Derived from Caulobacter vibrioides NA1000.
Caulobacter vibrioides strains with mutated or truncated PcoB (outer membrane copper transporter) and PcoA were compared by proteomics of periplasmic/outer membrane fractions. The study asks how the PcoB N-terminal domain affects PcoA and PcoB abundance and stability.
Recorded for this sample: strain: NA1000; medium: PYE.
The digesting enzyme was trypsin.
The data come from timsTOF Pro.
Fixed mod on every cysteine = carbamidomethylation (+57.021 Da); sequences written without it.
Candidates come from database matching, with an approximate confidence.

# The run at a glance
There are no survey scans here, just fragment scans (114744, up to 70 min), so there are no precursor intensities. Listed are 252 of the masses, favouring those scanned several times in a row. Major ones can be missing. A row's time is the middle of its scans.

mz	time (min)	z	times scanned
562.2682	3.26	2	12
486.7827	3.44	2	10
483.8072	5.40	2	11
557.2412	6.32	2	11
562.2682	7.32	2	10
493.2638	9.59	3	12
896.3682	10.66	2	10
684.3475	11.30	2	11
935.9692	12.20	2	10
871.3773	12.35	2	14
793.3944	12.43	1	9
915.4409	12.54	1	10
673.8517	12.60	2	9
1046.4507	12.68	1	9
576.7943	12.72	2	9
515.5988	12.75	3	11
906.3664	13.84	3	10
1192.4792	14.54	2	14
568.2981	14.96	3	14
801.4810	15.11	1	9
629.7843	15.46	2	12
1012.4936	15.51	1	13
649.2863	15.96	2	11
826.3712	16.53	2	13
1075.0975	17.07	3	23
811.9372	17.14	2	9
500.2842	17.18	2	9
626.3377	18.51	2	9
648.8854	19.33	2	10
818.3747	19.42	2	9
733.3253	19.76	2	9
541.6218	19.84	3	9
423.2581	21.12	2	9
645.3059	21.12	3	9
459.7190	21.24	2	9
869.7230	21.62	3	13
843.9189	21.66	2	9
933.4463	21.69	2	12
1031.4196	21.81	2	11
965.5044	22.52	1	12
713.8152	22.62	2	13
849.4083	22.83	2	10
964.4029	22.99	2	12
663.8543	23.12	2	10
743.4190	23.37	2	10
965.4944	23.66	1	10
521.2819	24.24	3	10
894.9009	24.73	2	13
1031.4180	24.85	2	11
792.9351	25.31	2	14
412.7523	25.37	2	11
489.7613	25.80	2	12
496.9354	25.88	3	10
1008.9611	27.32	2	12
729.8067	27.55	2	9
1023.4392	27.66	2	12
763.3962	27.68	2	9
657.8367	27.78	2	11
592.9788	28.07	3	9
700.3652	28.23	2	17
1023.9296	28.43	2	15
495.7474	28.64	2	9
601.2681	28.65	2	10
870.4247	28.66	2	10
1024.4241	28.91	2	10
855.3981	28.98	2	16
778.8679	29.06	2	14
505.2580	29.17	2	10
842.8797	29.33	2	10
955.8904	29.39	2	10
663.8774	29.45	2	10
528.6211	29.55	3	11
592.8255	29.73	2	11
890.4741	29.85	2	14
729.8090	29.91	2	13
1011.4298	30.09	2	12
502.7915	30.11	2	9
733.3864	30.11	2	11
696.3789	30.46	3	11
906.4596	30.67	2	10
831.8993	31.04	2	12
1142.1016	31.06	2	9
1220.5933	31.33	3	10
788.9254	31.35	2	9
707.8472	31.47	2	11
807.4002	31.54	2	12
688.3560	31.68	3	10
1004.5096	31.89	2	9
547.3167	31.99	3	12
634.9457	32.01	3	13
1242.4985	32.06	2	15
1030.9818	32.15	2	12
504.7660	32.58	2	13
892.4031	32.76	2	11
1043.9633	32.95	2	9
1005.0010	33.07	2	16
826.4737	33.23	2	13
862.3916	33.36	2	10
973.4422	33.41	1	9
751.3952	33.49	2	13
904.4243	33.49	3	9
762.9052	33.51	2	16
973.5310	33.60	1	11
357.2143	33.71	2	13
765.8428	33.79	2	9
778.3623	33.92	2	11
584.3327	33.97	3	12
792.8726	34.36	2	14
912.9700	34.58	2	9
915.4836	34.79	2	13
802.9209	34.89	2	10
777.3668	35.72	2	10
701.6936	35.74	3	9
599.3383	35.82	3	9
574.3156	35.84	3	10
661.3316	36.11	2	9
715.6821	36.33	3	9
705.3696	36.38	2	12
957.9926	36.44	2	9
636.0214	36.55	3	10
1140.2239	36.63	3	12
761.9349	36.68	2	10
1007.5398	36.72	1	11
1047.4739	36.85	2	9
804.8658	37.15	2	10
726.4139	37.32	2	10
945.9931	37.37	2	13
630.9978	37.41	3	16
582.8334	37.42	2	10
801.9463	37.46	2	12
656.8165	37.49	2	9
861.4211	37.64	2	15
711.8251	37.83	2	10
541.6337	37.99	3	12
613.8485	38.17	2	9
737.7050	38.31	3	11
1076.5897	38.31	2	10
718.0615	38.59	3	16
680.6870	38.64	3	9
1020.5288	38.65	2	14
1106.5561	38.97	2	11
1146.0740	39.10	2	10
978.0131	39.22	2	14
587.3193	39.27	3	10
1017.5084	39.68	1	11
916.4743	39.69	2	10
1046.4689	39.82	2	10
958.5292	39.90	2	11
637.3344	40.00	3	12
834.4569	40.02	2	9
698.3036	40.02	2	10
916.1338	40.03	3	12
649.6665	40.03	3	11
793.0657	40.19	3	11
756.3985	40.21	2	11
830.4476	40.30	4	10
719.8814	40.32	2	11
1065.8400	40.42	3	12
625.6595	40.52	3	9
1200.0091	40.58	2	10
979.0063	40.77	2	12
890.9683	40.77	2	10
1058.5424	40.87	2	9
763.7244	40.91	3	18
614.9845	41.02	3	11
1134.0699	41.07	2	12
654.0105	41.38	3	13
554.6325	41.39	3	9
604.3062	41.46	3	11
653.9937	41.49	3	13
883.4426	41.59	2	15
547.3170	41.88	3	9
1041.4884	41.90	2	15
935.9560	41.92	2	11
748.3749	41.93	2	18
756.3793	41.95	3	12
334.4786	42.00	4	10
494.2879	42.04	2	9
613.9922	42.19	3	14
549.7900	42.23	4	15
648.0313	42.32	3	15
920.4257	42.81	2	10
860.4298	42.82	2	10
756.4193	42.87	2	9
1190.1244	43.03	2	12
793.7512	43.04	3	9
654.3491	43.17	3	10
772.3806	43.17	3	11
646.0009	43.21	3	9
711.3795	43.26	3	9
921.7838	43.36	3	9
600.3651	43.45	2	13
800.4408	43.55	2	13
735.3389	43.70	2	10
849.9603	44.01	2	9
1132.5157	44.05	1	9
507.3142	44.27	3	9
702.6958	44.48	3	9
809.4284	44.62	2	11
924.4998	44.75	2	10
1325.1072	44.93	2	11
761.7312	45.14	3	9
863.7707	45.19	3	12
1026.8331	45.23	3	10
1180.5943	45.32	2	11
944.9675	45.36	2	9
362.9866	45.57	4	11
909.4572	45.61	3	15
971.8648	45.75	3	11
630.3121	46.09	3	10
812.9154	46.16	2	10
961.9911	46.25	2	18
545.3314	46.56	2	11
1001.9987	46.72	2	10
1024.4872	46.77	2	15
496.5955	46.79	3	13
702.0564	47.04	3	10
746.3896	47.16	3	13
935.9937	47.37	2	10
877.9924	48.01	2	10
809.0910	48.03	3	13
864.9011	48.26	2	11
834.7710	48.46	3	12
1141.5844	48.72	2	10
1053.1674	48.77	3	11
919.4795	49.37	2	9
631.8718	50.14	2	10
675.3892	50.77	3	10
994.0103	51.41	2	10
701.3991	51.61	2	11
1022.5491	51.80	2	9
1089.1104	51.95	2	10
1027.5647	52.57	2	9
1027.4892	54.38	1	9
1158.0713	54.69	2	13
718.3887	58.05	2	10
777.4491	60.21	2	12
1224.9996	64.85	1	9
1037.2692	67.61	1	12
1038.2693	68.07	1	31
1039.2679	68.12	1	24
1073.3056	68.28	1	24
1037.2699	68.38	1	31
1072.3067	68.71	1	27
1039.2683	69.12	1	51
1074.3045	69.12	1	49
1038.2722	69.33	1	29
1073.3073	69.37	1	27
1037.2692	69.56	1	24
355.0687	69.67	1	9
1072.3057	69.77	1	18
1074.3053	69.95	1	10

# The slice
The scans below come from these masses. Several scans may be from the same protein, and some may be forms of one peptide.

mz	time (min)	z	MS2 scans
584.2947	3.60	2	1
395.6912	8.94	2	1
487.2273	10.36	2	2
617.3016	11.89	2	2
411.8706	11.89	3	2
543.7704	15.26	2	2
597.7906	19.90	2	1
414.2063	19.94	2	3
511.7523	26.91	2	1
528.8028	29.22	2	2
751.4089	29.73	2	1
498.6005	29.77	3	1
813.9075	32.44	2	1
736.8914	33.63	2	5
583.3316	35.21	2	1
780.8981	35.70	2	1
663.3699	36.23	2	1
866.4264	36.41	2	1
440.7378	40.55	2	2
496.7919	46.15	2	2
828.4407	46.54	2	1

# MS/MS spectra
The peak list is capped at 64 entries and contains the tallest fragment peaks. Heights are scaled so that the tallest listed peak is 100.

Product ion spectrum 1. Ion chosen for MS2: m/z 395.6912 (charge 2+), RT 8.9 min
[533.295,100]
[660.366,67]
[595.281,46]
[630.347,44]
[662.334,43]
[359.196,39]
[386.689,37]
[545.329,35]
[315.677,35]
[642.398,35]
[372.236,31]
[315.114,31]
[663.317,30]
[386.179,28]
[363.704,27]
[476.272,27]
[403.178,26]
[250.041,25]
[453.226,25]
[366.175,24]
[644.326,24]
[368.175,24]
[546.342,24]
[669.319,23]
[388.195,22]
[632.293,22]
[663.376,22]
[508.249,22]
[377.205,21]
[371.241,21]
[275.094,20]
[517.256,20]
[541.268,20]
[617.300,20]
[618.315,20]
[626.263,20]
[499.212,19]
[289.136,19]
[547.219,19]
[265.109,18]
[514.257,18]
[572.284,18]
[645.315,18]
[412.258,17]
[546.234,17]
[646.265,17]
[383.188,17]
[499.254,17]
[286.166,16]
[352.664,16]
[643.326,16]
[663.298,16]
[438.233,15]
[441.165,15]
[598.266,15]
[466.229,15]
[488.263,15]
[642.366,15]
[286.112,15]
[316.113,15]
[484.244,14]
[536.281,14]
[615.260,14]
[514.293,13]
Sequences that fit:
1. CPGVETK 90%
From: Ribosome maturation factor RimM (rimM, Q9A2B4)
Ion assignments: [(377.21, "y3"), (476.27, "y4"), (533.30, "y5"), (630.35, "y6"), (315.68, "y6++"), (315.11, "b3"), (359.20, "y3-H2O"), (626.26, "b6-H2O"), (386.69, "prec-H2O++"), (484.24, "internal-PGVET")]

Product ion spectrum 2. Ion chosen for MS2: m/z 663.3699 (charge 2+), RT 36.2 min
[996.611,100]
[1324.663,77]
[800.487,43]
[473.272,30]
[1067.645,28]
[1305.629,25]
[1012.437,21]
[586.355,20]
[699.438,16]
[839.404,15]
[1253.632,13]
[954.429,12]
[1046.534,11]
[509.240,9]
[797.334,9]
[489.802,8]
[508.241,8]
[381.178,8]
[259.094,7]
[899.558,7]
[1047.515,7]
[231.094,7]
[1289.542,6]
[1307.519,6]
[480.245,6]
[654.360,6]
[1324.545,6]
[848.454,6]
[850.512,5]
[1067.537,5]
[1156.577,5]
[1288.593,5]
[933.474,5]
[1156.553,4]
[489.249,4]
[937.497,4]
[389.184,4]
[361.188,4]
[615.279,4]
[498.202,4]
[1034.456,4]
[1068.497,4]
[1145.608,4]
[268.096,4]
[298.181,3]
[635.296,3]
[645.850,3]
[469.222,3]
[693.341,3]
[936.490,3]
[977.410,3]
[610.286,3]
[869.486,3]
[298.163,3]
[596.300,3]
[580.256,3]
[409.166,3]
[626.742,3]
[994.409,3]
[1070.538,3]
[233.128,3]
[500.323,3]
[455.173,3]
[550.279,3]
Sequences that fit:
1. EEAPVTLLPTGAK 99%
From: Uncharacterized protein (CCNA_01117, A0A0H3C6I3)
Ion assignments: [(473.27, "y5"), (586.36, "y6"), (699.44, "y7"), (800.49, "y8"), (899.56, "y9"), (996.61, "y10"), (1067.65, "y11"), (259.09, "b2"), (489.80, "y10-H2O++"), (409.17, "b4-H2O"), (508.24, "b5-H2O"), (231.09, "a2"), (654.36, "prec-H2O++")]

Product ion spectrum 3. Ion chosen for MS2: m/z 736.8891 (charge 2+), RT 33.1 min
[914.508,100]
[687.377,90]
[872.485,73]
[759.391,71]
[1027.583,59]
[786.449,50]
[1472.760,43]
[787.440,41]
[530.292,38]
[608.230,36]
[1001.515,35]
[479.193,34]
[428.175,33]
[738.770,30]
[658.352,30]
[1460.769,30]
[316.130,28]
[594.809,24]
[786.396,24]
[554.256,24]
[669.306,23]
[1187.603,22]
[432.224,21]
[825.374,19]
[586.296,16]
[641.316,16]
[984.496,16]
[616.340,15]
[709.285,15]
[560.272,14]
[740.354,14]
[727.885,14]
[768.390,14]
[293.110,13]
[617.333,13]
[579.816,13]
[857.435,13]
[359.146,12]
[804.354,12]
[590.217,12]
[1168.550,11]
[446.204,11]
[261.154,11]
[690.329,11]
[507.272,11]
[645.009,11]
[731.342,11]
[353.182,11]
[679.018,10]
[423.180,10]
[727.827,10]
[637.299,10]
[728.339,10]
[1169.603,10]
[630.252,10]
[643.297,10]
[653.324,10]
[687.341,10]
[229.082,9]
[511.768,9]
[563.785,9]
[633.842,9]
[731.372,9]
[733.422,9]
Sequences that fit:
1. SGATELQVAALEQR 90%
From: Uncharacterized protein (CCNA_01117, A0A0H3C6I3)
Ion assignments: [(432.22, "y3"), (616.34, "y5"), (687.38, "y6"), (786.45, "y7"), (914.51, "y8"), (1027.58, "y9"), (687.34, "b7"), (786.40, "b8"), (857.44, "b9"), (428.18, "b5-H2O"), (768.39, "b8-H2O"), (727.89, "prec-H2O++"), (1472.76, "prec")]

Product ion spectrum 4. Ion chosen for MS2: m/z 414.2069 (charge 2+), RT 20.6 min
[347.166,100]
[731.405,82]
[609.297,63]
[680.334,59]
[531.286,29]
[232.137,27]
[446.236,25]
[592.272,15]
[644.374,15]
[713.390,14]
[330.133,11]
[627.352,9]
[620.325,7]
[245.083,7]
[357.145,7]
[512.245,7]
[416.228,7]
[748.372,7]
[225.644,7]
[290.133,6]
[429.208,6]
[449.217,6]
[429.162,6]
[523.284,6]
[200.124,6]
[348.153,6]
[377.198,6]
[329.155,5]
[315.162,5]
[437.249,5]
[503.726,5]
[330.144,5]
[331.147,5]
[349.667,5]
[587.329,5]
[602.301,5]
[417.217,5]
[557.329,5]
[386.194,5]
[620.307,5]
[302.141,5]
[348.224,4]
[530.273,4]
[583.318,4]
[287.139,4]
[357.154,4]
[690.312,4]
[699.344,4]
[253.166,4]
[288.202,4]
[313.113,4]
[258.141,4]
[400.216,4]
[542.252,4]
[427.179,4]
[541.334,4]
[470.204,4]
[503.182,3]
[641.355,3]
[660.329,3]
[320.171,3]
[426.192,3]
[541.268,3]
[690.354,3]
Sequences that fit:
1. FAYVN(deam)GR 98%
From: Probable branched-chain-amino-acid aminotransferase (CCNA_01818, A0A0H3CAD9)
Ion assignments: [(232.14, "y2"), (347.17, "y3"), (446.24, "y4"), (609.30, "y5"), (680.33, "y6"), (329.16, "y3-H2O"), (330.14, "y3-NH3"), (429.21, "y4-NH3"), (592.27, "y5-NH3")]

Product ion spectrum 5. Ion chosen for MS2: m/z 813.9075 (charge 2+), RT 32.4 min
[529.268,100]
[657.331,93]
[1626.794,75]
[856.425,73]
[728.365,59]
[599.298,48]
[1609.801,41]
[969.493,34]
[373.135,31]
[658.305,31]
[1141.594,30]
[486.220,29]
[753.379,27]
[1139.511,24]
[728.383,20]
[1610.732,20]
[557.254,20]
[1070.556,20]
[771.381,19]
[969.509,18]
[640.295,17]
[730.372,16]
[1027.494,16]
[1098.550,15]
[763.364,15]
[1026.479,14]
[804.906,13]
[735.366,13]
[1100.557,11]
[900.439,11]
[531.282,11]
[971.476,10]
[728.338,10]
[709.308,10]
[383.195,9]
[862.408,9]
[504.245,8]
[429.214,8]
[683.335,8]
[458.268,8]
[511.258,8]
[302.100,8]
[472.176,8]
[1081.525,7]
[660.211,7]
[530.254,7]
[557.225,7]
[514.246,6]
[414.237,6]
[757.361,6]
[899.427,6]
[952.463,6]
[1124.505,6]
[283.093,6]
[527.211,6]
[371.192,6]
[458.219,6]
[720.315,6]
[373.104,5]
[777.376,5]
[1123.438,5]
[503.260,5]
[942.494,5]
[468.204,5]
Sequences that fit:
1. GEDALATLQAGAPGEAR 99%
From: Ferritin-like domain protein (CCNA_01806, A0A0H3CAC8)
Ion assignments: [(529.27, "y5"), (657.33, "y7"), (728.37, "y8"), (856.43, "y9"), (969.51, "y10"), (1070.56, "y11"), (1141.59, "y12"), (302.10, "b3"), (373.14, "b4"), (486.22, "b5"), (557.25, "b6"), (658.31, "b7"), (771.38, "b8"), (1027.49, "b11"), (1098.55, "b12"), (511.26, "y5-H2O"), (468.20, "b5-H2O"), (640.30, "b7-H2O"), (753.38, "b8-H2O"), (952.46, "b10-H2O"), (1081.53, "b12-NH3"), (804.91, "prec-H2O++"), (371.19, "internal-DALA"), (414.24, "internal-ATLQ")]
Looks chimeric with: LGDTVNYEMVGEAAR, 2+, precursor 812.88. Ions: y5 503.26, b7 763.36, y8 862.41, y10 1139.51

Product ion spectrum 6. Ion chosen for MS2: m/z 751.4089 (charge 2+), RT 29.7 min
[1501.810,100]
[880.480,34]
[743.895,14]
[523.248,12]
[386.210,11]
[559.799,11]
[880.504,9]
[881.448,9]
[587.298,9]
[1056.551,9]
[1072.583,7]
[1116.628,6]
Sequences that fit:
1. GSIQHVLTYGVATR 60%
From: Ferritin-like domain protein (CCNA_01806, A0A0H3CAC8), if the peptide is right
Ion assignments: [(880.48, "y8"), (1116.63, "y10"), (386.21, "b4"), (1056.55, "b10"), (1501.81, "prec")]

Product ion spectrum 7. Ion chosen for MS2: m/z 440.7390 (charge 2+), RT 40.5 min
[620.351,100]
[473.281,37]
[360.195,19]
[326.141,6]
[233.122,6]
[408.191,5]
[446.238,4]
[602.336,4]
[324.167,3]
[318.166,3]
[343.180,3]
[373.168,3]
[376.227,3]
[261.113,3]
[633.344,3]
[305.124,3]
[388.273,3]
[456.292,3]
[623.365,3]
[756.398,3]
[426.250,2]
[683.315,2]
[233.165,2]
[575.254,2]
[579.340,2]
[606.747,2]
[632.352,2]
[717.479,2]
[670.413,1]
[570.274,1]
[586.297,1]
Sequences that fit:
1. LM(ox)FGLAGR 70%
From: Uncharacterized protein (CCNA_01117, A0A0H3C6I3), if the peptide is right
Ion assignments: [(473.28, "y5"), (620.35, "y6"), (408.19, "b3")]

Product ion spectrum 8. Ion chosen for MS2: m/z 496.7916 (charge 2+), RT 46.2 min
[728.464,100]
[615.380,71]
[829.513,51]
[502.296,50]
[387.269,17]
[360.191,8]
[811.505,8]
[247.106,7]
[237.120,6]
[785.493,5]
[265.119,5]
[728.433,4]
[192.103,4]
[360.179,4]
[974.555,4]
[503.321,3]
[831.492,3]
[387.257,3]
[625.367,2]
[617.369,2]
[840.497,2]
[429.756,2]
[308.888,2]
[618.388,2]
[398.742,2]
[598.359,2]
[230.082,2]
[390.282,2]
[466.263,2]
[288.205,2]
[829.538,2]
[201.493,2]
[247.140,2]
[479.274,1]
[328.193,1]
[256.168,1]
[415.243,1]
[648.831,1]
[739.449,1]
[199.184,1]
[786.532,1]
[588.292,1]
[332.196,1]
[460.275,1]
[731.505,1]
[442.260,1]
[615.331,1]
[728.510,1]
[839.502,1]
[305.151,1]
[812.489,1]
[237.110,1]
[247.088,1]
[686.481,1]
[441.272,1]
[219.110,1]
Sequences that fit:
1. YTLLDVIR 99%
From: Probable branched-chain-amino-acid aminotransferase (CCNA_01818, A0A0H3CAD9)
Ion assignments: [(288.21, "y2"), (387.27, "y3"), (502.30, "y4"), (615.38, "y5"), (728.46, "y6"), (829.51, "y7"), (265.12, "b2"), (598.36, "y5-NH3"), (811.51, "y7-H2O"), (812.49, "y7-NH3"), (247.11, "b2-H2O"), (360.19, "b3-H2O"), (237.12, "a2"), (441.27, "internal-LLDV")]

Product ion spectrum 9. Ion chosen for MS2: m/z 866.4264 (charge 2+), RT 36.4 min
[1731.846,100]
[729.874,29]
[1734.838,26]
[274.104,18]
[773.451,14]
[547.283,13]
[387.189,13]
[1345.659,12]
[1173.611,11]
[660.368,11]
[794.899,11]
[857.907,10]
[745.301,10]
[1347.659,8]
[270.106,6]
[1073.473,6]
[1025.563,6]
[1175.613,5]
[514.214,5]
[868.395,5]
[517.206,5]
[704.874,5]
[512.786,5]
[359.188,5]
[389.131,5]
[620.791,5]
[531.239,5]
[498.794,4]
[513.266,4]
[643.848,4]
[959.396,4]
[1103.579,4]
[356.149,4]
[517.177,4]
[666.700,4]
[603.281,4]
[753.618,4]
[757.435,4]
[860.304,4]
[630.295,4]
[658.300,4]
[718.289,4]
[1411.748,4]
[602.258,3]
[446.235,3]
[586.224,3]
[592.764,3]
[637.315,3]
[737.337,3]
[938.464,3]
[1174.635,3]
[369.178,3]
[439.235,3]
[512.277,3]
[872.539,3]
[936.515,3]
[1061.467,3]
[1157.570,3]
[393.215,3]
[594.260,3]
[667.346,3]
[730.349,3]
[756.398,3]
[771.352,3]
Sequences that fit:
1. SGEIN(deam)GADDVLITEAAR 95%
From: Ferritin-like domain protein (CCNA_01806, A0A0H3CAC8)
Ion assignments: [(446.24, "y4"), (547.28, "y5"), (660.37, "y6"), (773.45, "y7"), (1173.61, "y11"), (1345.66, "y13"), (729.87, "y14++"), (274.10, "b3"), (387.19, "b4"), (745.30, "b8"), (959.40, "b10"), (369.18, "b4-H2O"), (857.91, "prec-NH3++"), (1731.85, "prec")]

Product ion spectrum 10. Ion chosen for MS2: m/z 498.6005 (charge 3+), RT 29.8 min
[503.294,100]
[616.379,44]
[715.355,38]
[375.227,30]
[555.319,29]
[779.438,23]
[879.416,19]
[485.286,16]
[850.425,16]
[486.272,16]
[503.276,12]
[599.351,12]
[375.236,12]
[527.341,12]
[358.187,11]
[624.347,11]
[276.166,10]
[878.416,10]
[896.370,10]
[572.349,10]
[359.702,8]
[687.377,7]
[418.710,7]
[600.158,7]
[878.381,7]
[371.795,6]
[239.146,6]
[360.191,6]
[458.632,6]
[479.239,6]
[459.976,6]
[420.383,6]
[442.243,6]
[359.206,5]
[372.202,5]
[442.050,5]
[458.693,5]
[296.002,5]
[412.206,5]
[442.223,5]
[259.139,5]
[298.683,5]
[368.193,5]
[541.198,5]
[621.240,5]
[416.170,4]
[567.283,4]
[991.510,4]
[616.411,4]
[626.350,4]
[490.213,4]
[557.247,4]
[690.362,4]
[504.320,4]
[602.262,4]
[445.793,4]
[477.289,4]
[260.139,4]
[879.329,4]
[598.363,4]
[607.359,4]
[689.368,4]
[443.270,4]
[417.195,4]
Sequences that fit:
1. VREGLCYLQVTR 99%
From: Probable branched-chain-amino-acid aminotransferase (CCNA_01818, A0A0H3CAD9)
Ion assignments: [(276.17, "y2"), (375.24, "y3"), (503.29, "y4"), (616.38, "y5"), (779.44, "y6"), (442.24, "b4"), (555.32, "b5"), (715.36, "b6"), (358.19, "b6++"), (878.42, "b7"), (991.51, "b8"), (259.14, "y2-NH3"), (485.29, "y4-H2O"), (486.27, "y4-NH3"), (598.36, "y5-H2O"), (599.35, "y5-NH3"), (239.15, "b2-NH3"), (368.19, "b3-NH3"), (850.43, "a7")]

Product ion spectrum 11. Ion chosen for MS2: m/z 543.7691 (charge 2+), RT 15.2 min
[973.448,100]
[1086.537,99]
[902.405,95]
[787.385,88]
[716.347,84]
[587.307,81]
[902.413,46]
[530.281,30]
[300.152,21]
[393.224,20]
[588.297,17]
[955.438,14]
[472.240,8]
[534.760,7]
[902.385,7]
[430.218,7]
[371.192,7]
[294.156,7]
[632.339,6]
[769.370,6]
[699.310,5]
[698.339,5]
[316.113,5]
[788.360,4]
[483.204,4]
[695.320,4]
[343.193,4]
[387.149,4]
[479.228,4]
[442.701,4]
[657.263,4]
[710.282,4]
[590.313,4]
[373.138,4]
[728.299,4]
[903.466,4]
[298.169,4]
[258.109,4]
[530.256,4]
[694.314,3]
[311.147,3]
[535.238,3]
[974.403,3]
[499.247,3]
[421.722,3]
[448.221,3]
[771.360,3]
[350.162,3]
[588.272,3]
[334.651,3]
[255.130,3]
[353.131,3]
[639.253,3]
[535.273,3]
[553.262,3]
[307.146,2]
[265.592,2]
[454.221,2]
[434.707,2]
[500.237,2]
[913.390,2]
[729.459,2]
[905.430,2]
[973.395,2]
Sequences that fit:
1. LADAEGHFAR 99%
From: Probable branched-chain-amino-acid aminotransferase (CCNA_01818, A0A0H3CAD9)
Ion assignments: [(393.22, "y3"), (530.28, "y4"), (587.31, "y5"), (294.16, "y5++"), (716.35, "y6"), (787.39, "y7"), (902.41, "y8"), (973.45, "y9"), (300.15, "b3"), (371.19, "b4"), (500.24, "b5"), (694.31, "b7"), (698.34, "y6-H2O"), (350.16, "y6-NH3++"), (769.37, "y7-H2O"), (442.70, "y8-H2O++"), (955.44, "y9-H2O"), (472.24, "a5"), (534.76, "prec-H2O++"), (1086.54, "prec"), (258.11, "internal-ADA"), (316.11, "internal-DAE"), (373.14, "internal-DAEG"), (387.15, "internal-ADAE")]

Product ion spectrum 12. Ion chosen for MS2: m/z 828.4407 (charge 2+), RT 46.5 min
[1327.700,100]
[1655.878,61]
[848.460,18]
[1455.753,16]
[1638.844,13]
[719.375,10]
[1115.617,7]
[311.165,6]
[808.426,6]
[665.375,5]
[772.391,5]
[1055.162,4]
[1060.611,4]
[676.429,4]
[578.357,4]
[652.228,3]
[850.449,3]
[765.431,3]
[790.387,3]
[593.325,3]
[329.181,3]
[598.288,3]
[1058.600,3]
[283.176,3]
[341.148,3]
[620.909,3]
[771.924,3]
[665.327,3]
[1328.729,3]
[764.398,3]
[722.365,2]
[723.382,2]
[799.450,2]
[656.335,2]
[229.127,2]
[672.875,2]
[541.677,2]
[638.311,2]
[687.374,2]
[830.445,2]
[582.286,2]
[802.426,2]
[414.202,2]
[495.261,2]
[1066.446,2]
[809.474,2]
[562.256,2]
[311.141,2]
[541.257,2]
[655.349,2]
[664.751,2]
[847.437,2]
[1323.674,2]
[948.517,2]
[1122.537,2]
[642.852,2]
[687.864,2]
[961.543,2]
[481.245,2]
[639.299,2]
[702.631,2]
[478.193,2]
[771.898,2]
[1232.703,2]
Sequences that fit:
1. LSQPDGPIGDVFLAAR 90%
From: Ferritin-like domain protein (CCNA_01806, A0A0H3CAC8)
Ion assignments: [(848.46, "y8"), (961.54, "y9"), (1058.60, "y10"), (1115.62, "y11"), (1327.70, "y13"), (1455.75, "y14"), (771.90, "y15++"), (329.18, "b3"), (541.26, "b5"), (598.29, "b6"), (808.43, "b8"), (229.13, "y2-NH3"), (830.45, "y8-H2O"), (655.35, "y13-H2O++"), (719.38, "y14-H2O++"), (847.44, "b9-H2O"), (1655.88, "prec"), (341.15, "internal-QPD")]

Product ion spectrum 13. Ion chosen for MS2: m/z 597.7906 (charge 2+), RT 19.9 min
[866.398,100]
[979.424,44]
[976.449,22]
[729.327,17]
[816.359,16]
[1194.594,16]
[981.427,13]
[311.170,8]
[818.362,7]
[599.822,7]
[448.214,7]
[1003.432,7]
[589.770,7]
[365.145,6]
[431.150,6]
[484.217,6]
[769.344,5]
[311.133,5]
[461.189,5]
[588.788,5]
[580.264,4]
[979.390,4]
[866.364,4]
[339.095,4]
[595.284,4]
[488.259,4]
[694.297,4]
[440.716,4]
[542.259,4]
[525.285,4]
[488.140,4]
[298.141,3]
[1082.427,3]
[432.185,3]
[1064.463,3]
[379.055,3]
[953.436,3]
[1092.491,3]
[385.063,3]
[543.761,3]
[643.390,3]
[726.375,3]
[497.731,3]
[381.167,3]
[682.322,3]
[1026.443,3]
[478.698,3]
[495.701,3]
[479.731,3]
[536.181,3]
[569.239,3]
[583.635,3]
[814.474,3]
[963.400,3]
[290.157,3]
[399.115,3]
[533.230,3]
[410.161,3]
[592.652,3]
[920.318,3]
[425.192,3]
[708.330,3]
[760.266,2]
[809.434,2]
Sequences that fit:
1. LSQPSSFGTDR 99%
From: Uncharacterized protein (CCNA_01117, A0A0H3C6I3)
Ion assignments: [(448.21, "y4"), (595.28, "y5"), (298.14, "y5++"), (682.32, "y6"), (769.34, "y7"), (866.40, "y8"), (497.73, "y9++"), (425.19, "y8-NH3++"), (976.45, "y9-H2O"), (1064.46, "y10-NH3"), (311.17, "b3-H2O"), (1003.43, "b10-NH3"), (588.79, "prec-H2O++")]

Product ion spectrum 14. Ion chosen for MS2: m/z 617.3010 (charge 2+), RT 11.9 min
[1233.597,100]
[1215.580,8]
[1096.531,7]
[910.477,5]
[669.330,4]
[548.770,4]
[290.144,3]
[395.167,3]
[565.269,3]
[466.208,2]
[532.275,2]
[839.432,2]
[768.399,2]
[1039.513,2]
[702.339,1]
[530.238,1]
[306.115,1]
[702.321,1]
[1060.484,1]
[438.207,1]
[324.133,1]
Sequences that fit:
1. HGEAAVHIEDR 99%
From: Probable branched-chain-amino-acid aminotransferase (CCNA_01818, A0A0H3CAD9)
Ion assignments: [(290.14, "y2"), (532.28, "y4"), (669.33, "y5"), (768.40, "y6"), (839.43, "y7"), (910.48, "y8"), (1039.51, "y9"), (1096.53, "y10"), (548.77, "y10++"), (324.13, "b3"), (395.17, "b4"), (466.21, "b5"), (565.27, "b6"), (702.34, "b7"), (530.24, "b10++"), (306.12, "b3-H2O"), (438.21, "a5"), (1233.60, "prec")]

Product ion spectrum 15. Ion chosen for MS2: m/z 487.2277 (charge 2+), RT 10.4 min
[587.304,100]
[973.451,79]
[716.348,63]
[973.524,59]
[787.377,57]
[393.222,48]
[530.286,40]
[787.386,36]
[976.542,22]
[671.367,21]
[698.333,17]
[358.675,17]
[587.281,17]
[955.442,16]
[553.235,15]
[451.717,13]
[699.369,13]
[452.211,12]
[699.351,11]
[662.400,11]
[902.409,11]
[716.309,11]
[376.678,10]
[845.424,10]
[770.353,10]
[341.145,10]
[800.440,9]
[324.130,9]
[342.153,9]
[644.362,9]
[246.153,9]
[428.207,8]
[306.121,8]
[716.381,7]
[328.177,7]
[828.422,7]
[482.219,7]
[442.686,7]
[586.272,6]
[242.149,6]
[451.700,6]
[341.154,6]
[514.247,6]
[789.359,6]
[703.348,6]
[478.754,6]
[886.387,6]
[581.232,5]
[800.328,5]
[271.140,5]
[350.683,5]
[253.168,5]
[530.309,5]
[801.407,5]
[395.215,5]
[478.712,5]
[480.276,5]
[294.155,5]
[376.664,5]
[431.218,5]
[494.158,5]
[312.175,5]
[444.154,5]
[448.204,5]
Against scan 11, this peptide measures about 113.08 Da lighter. Shared peaks include that scan's y3, y4, y5, y5++, y6, y7 and y8. Shifted by that mass: scan 11's b7 to 581.23 (b6 here).
Sequences that fit:
1. ADAEGHFAR 99%
From: Probable branched-chain-amino-acid aminotransferase (CCNA_01818, A0A0H3CAD9)
Ion assignments: [(246.15, "y2"), (393.22, "y3"), (530.29, "y4"), (587.30, "y5"), (294.16, "y5++"), (716.35, "y6"), (358.68, "y6++"), (787.39, "y7"), (902.41, "y8"), (451.72, "y8++"), (581.23, "b6"), (698.33, "y6-H2O"), (770.35, "y7-NH3"), (553.24, "a6"), (478.71, "prec-NH3++"), (973.45, "prec"), (306.12, "internal-EGH-H2O"), (324.13, "internal-EGH"), (342.15, "internal-GHF")]

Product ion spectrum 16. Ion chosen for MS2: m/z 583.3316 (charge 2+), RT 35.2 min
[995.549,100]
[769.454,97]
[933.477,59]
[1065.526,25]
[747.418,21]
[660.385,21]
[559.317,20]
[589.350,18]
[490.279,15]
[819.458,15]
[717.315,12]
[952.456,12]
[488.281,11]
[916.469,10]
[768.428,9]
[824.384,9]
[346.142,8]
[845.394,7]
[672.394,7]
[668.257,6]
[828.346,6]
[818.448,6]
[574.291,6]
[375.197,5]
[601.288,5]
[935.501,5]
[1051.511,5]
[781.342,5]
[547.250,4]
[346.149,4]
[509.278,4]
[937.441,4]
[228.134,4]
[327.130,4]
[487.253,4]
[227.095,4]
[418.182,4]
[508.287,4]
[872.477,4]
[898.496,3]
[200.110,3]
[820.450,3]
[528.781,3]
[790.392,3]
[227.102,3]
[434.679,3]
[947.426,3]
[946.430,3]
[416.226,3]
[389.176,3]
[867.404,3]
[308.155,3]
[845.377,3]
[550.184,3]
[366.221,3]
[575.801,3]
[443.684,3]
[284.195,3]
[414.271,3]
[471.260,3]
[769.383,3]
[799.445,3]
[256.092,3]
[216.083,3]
Sequences that fit:
1. AVPEPIALAER 99%
From: Ferritin-like domain protein (CCNA_01806, A0A0H3CAC8)
Ion assignments: [(375.20, "y3"), (488.28, "y4"), (559.32, "y5"), (769.45, "y7"), (898.50, "y8"), (995.55, "y9"), (227.10, "internal-PE")]
Looks chimeric with: VMDASAVALMR, 2+, precursor 582.30. Ions: b3 346.14, y4 490.28, y5 589.35, y6 660.39, y7 747.42, y8 818.45, y9 933.48

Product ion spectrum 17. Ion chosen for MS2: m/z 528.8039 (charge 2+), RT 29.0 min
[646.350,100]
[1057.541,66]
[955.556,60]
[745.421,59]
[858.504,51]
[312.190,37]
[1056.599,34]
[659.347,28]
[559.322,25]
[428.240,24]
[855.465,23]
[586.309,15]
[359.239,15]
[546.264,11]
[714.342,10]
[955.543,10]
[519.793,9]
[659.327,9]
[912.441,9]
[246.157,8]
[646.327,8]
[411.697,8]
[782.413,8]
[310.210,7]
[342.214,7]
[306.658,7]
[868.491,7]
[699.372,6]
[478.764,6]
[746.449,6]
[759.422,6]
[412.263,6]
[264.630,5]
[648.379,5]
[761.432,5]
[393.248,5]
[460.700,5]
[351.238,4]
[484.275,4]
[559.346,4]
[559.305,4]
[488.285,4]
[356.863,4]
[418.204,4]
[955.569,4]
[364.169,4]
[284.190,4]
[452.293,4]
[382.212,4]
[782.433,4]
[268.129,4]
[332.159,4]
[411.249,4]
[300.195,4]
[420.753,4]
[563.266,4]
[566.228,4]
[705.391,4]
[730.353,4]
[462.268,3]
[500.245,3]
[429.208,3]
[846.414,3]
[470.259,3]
Sequences that fit:
1. TPLVSAEIAR 99%
From: Ferritin-like domain protein (CCNA_01806, A0A0H3CAC8)
Ion assignments: [(246.16, "y2"), (359.24, "y3"), (488.29, "y4"), (559.32, "y5"), (646.35, "y6"), (745.42, "y7"), (858.50, "y8"), (955.56, "y9"), (312.19, "b3"), (342.21, "y3-NH3"), (420.75, "y8-H2O++"), (393.25, "b4-H2O"), (519.79, "prec-H2O++"), (1056.60, "prec"), (310.21, "internal-PLV")]
Looks chimeric with: SLPVLQGDAR, 2+, precursor 528.30. Ions: y4 418.20, y5 546.26, y6 659.35, y8 855.47

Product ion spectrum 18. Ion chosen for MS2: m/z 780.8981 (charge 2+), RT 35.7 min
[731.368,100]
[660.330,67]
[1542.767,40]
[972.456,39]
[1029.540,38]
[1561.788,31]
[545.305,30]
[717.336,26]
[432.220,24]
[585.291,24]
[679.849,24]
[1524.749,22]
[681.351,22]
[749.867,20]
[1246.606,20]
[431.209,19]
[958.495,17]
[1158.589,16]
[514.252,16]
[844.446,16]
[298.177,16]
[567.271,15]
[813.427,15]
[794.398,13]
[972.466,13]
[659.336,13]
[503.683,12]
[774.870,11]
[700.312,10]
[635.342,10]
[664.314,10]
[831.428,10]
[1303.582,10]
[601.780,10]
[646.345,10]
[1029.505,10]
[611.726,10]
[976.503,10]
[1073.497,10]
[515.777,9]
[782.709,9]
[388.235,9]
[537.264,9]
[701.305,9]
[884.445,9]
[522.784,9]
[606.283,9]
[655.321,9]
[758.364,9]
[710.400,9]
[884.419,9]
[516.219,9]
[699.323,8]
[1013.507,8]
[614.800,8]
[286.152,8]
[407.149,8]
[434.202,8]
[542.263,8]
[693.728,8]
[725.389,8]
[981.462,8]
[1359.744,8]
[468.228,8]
Sequences that fit:
1. TTLSEANLADLGAER 99%
From: Ferritin-like domain protein (CCNA_01806, A0A0H3CAC8)
Ion assignments: [(432.22, "y4"), (545.31, "y5"), (660.33, "y6"), (731.37, "y7"), (844.45, "y8"), (958.50, "y9"), (1029.54, "y10"), (1158.59, "y11"), (679.85, "y13++"), (717.34, "b7"), (286.15, "y2-H2O"), (614.80, "y12-NH3++"), (298.18, "b3-H2O"), (514.25, "b5-H2O"), (585.29, "b6-H2O"), (699.32, "b7-H2O"), (700.31, "b7-NH3"), (884.45, "b9-NH3")]

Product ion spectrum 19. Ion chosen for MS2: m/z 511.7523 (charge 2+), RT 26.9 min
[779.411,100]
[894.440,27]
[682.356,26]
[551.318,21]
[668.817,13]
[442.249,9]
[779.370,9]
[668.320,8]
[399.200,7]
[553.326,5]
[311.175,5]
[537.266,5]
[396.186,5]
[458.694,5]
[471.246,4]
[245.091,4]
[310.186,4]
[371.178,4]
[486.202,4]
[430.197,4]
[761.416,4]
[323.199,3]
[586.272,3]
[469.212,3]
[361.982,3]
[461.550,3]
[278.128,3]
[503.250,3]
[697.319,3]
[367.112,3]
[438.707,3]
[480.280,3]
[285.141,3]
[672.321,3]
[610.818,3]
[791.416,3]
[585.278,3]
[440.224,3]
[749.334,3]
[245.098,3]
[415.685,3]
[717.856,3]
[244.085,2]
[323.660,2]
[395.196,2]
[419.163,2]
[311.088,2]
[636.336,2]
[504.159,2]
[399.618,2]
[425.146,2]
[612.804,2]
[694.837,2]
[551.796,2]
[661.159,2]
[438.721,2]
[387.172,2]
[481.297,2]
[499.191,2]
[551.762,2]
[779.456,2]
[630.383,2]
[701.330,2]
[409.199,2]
Sequences that fit:
1. GADPMAAVYK 99%
From: Ferritin-like domain protein (CCNA_01806, A0A0H3CAC8)
Ion assignments: [(480.28, "y4"), (551.32, "y5"), (682.36, "y6"), (779.41, "y7"), (894.44, "y8"), (438.72, "y8-H2O++")]

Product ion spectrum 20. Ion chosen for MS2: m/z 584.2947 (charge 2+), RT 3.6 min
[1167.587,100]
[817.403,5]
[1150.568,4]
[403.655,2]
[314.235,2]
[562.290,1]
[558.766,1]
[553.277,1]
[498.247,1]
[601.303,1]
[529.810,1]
Sequences that fit:
1. GRHPTSVEER 60%
From: Ferritin-like domain protein (CCNA_01806, A0A0H3CAC8), if the peptide is right
Ion assignments: [(817.40, "y7"), (601.30, "y5-H2O"), (1167.59, "prec")]

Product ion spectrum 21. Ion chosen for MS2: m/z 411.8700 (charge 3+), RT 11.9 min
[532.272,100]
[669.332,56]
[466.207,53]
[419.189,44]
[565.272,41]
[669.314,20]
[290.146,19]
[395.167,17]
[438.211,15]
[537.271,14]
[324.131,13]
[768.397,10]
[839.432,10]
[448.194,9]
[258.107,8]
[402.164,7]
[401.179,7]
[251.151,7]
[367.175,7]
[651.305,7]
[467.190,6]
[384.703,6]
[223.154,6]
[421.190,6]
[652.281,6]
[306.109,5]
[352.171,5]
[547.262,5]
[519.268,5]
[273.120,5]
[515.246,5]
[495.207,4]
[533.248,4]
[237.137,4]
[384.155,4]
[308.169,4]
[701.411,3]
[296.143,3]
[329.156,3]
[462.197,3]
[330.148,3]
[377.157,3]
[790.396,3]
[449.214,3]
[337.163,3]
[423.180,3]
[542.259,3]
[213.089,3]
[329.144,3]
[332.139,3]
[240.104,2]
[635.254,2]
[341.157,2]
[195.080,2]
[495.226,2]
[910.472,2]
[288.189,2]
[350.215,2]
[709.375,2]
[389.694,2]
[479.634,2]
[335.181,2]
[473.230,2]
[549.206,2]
Same neutral mass as scan 14, at another charge and at about the same time. Shared peaks include scan 14's b5, b6, y2, y4, y5, y6, y7 and y8.
Sequences that fit:
1. HGEAAVHIEDR 99%
From: Probable branched-chain-amino-acid aminotransferase (CCNA_01818, A0A0H3CAD9)
Ion assignments: [(290.15, "y2"), (419.19, "y3"), (532.27, "y4"), (669.33, "y5"), (768.40, "y6"), (384.70, "y6++"), (839.43, "y7"), (910.47, "y8"), (324.13, "b3"), (395.17, "b4"), (466.21, "b5"), (565.27, "b6"), (273.12, "y2-NH3"), (401.18, "y3-H2O"), (402.16, "y3-NH3"), (515.25, "y4-NH3"), (377.16, "b4-H2O"), (448.19, "b5-H2O"), (547.26, "b6-H2O"), (438.21, "a5"), (223.15, "internal-HI-CO"), (251.15, "internal-HI"), (258.11, "internal-GEA"), (308.17, "internal-AVH"), (329.14, "internal-GEAA")]

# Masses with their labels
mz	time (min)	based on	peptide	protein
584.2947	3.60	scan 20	GRHPTSVEER (uncertain)	Ferritin-like domain protein (A0A0H3CAC8), if the peptide is right
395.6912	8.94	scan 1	CPGVETK	rimM
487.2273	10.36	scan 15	ADAEGHFAR	Probable branched-chain-amino-acid aminotransferase (A0A0H3CAD9)
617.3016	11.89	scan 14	HGEAAVHIEDR	Probable branched-chain-amino-acid aminotransferase (A0A0H3CAD9)
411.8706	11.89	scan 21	HGEAAVHIEDR	Probable branched-chain-amino-acid aminotransferase (A0A0H3CAD9)
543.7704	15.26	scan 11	LADAEGHFAR	Probable branched-chain-amino-acid aminotransferase (A0A0H3CAD9)
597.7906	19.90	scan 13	LSQPSSFGTDR	Uncharacterized protein (A0A0H3C6I3)
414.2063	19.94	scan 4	FAYVN(deam)GR	Probable branched-chain-amino-acid aminotransferase (A0A0H3CAD9)
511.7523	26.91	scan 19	GADPMAAVYK	Ferritin-like domain protein (A0A0H3CAC8)
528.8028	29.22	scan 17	TPLVSAEIAR	Ferritin-like domain protein (A0A0H3CAC8)
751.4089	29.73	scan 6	GSIQHVLTYGVATR (uncertain)	Ferritin-like domain protein (A0A0H3CAC8), if the peptide is right
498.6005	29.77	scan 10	VREGLCYLQVTR	Probable branched-chain-amino-acid aminotransferase (A0A0H3CAD9)
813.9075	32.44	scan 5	GEDALATLQAGAPGEAR	Ferritin-like domain protein (A0A0H3CAC8)
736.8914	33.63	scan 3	SGATELQVAALEQR	Uncharacterized protein (A0A0H3C6I3)
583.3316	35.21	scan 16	AVPEPIALAER	Ferritin-like domain protein (A0A0H3CAC8)
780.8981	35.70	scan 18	TTLSEANLADLGAER	Ferritin-like domain protein (A0A0H3CAC8)
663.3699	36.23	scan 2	EEAPVTLLPTGAK	Uncharacterized protein (A0A0H3C6I3)
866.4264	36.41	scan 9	SGEIN(deam)GADDVLITEAAR	Ferritin-like domain protein (A0A0H3CAC8)
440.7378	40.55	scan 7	LM(ox)FGLAGR (uncertain)	Uncharacterized protein (A0A0H3C6I3), if the peptide is right
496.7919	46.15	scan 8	YTLLDVIR	Probable branched-chain-amino-acid aminotransferase (A0A0H3CAD9)
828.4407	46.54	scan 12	LSQPDGPIGDVFLAAR	Ferritin-like domain protein (A0A0H3CAC8)

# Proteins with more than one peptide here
- Scans 2, 3 and 13: 3 peptides of Uncharacterized protein (CCNA_01117, A0A0H3C6I3). These scans cover residues 77-90, 149-159 and 228-240 of its 296 residues. Scan 7 may belong here too.
- Scans 4, 8, 10, 11, 14, 15 and 21: 6 peptides of Probable branched-chain-amino-acid aminotransferase (CCNA_01818, A0A0H3CAD9). These scans cover residues 4-10, 14-24, 43-52, 84-95 and 213-220 of its 287 residues.
- Scans 5, 9, 12, 16, 17, 18 and 19: 7 peptides of Ferritin-like domain protein (CCNA_01806, A0A0H3CAC8). These scans cover residues 21-35, 132-147, 157-167, 216-225, 252-261, 269-285 and 385-401 of its 485 residues. Scans 6 and 20 may belong here too.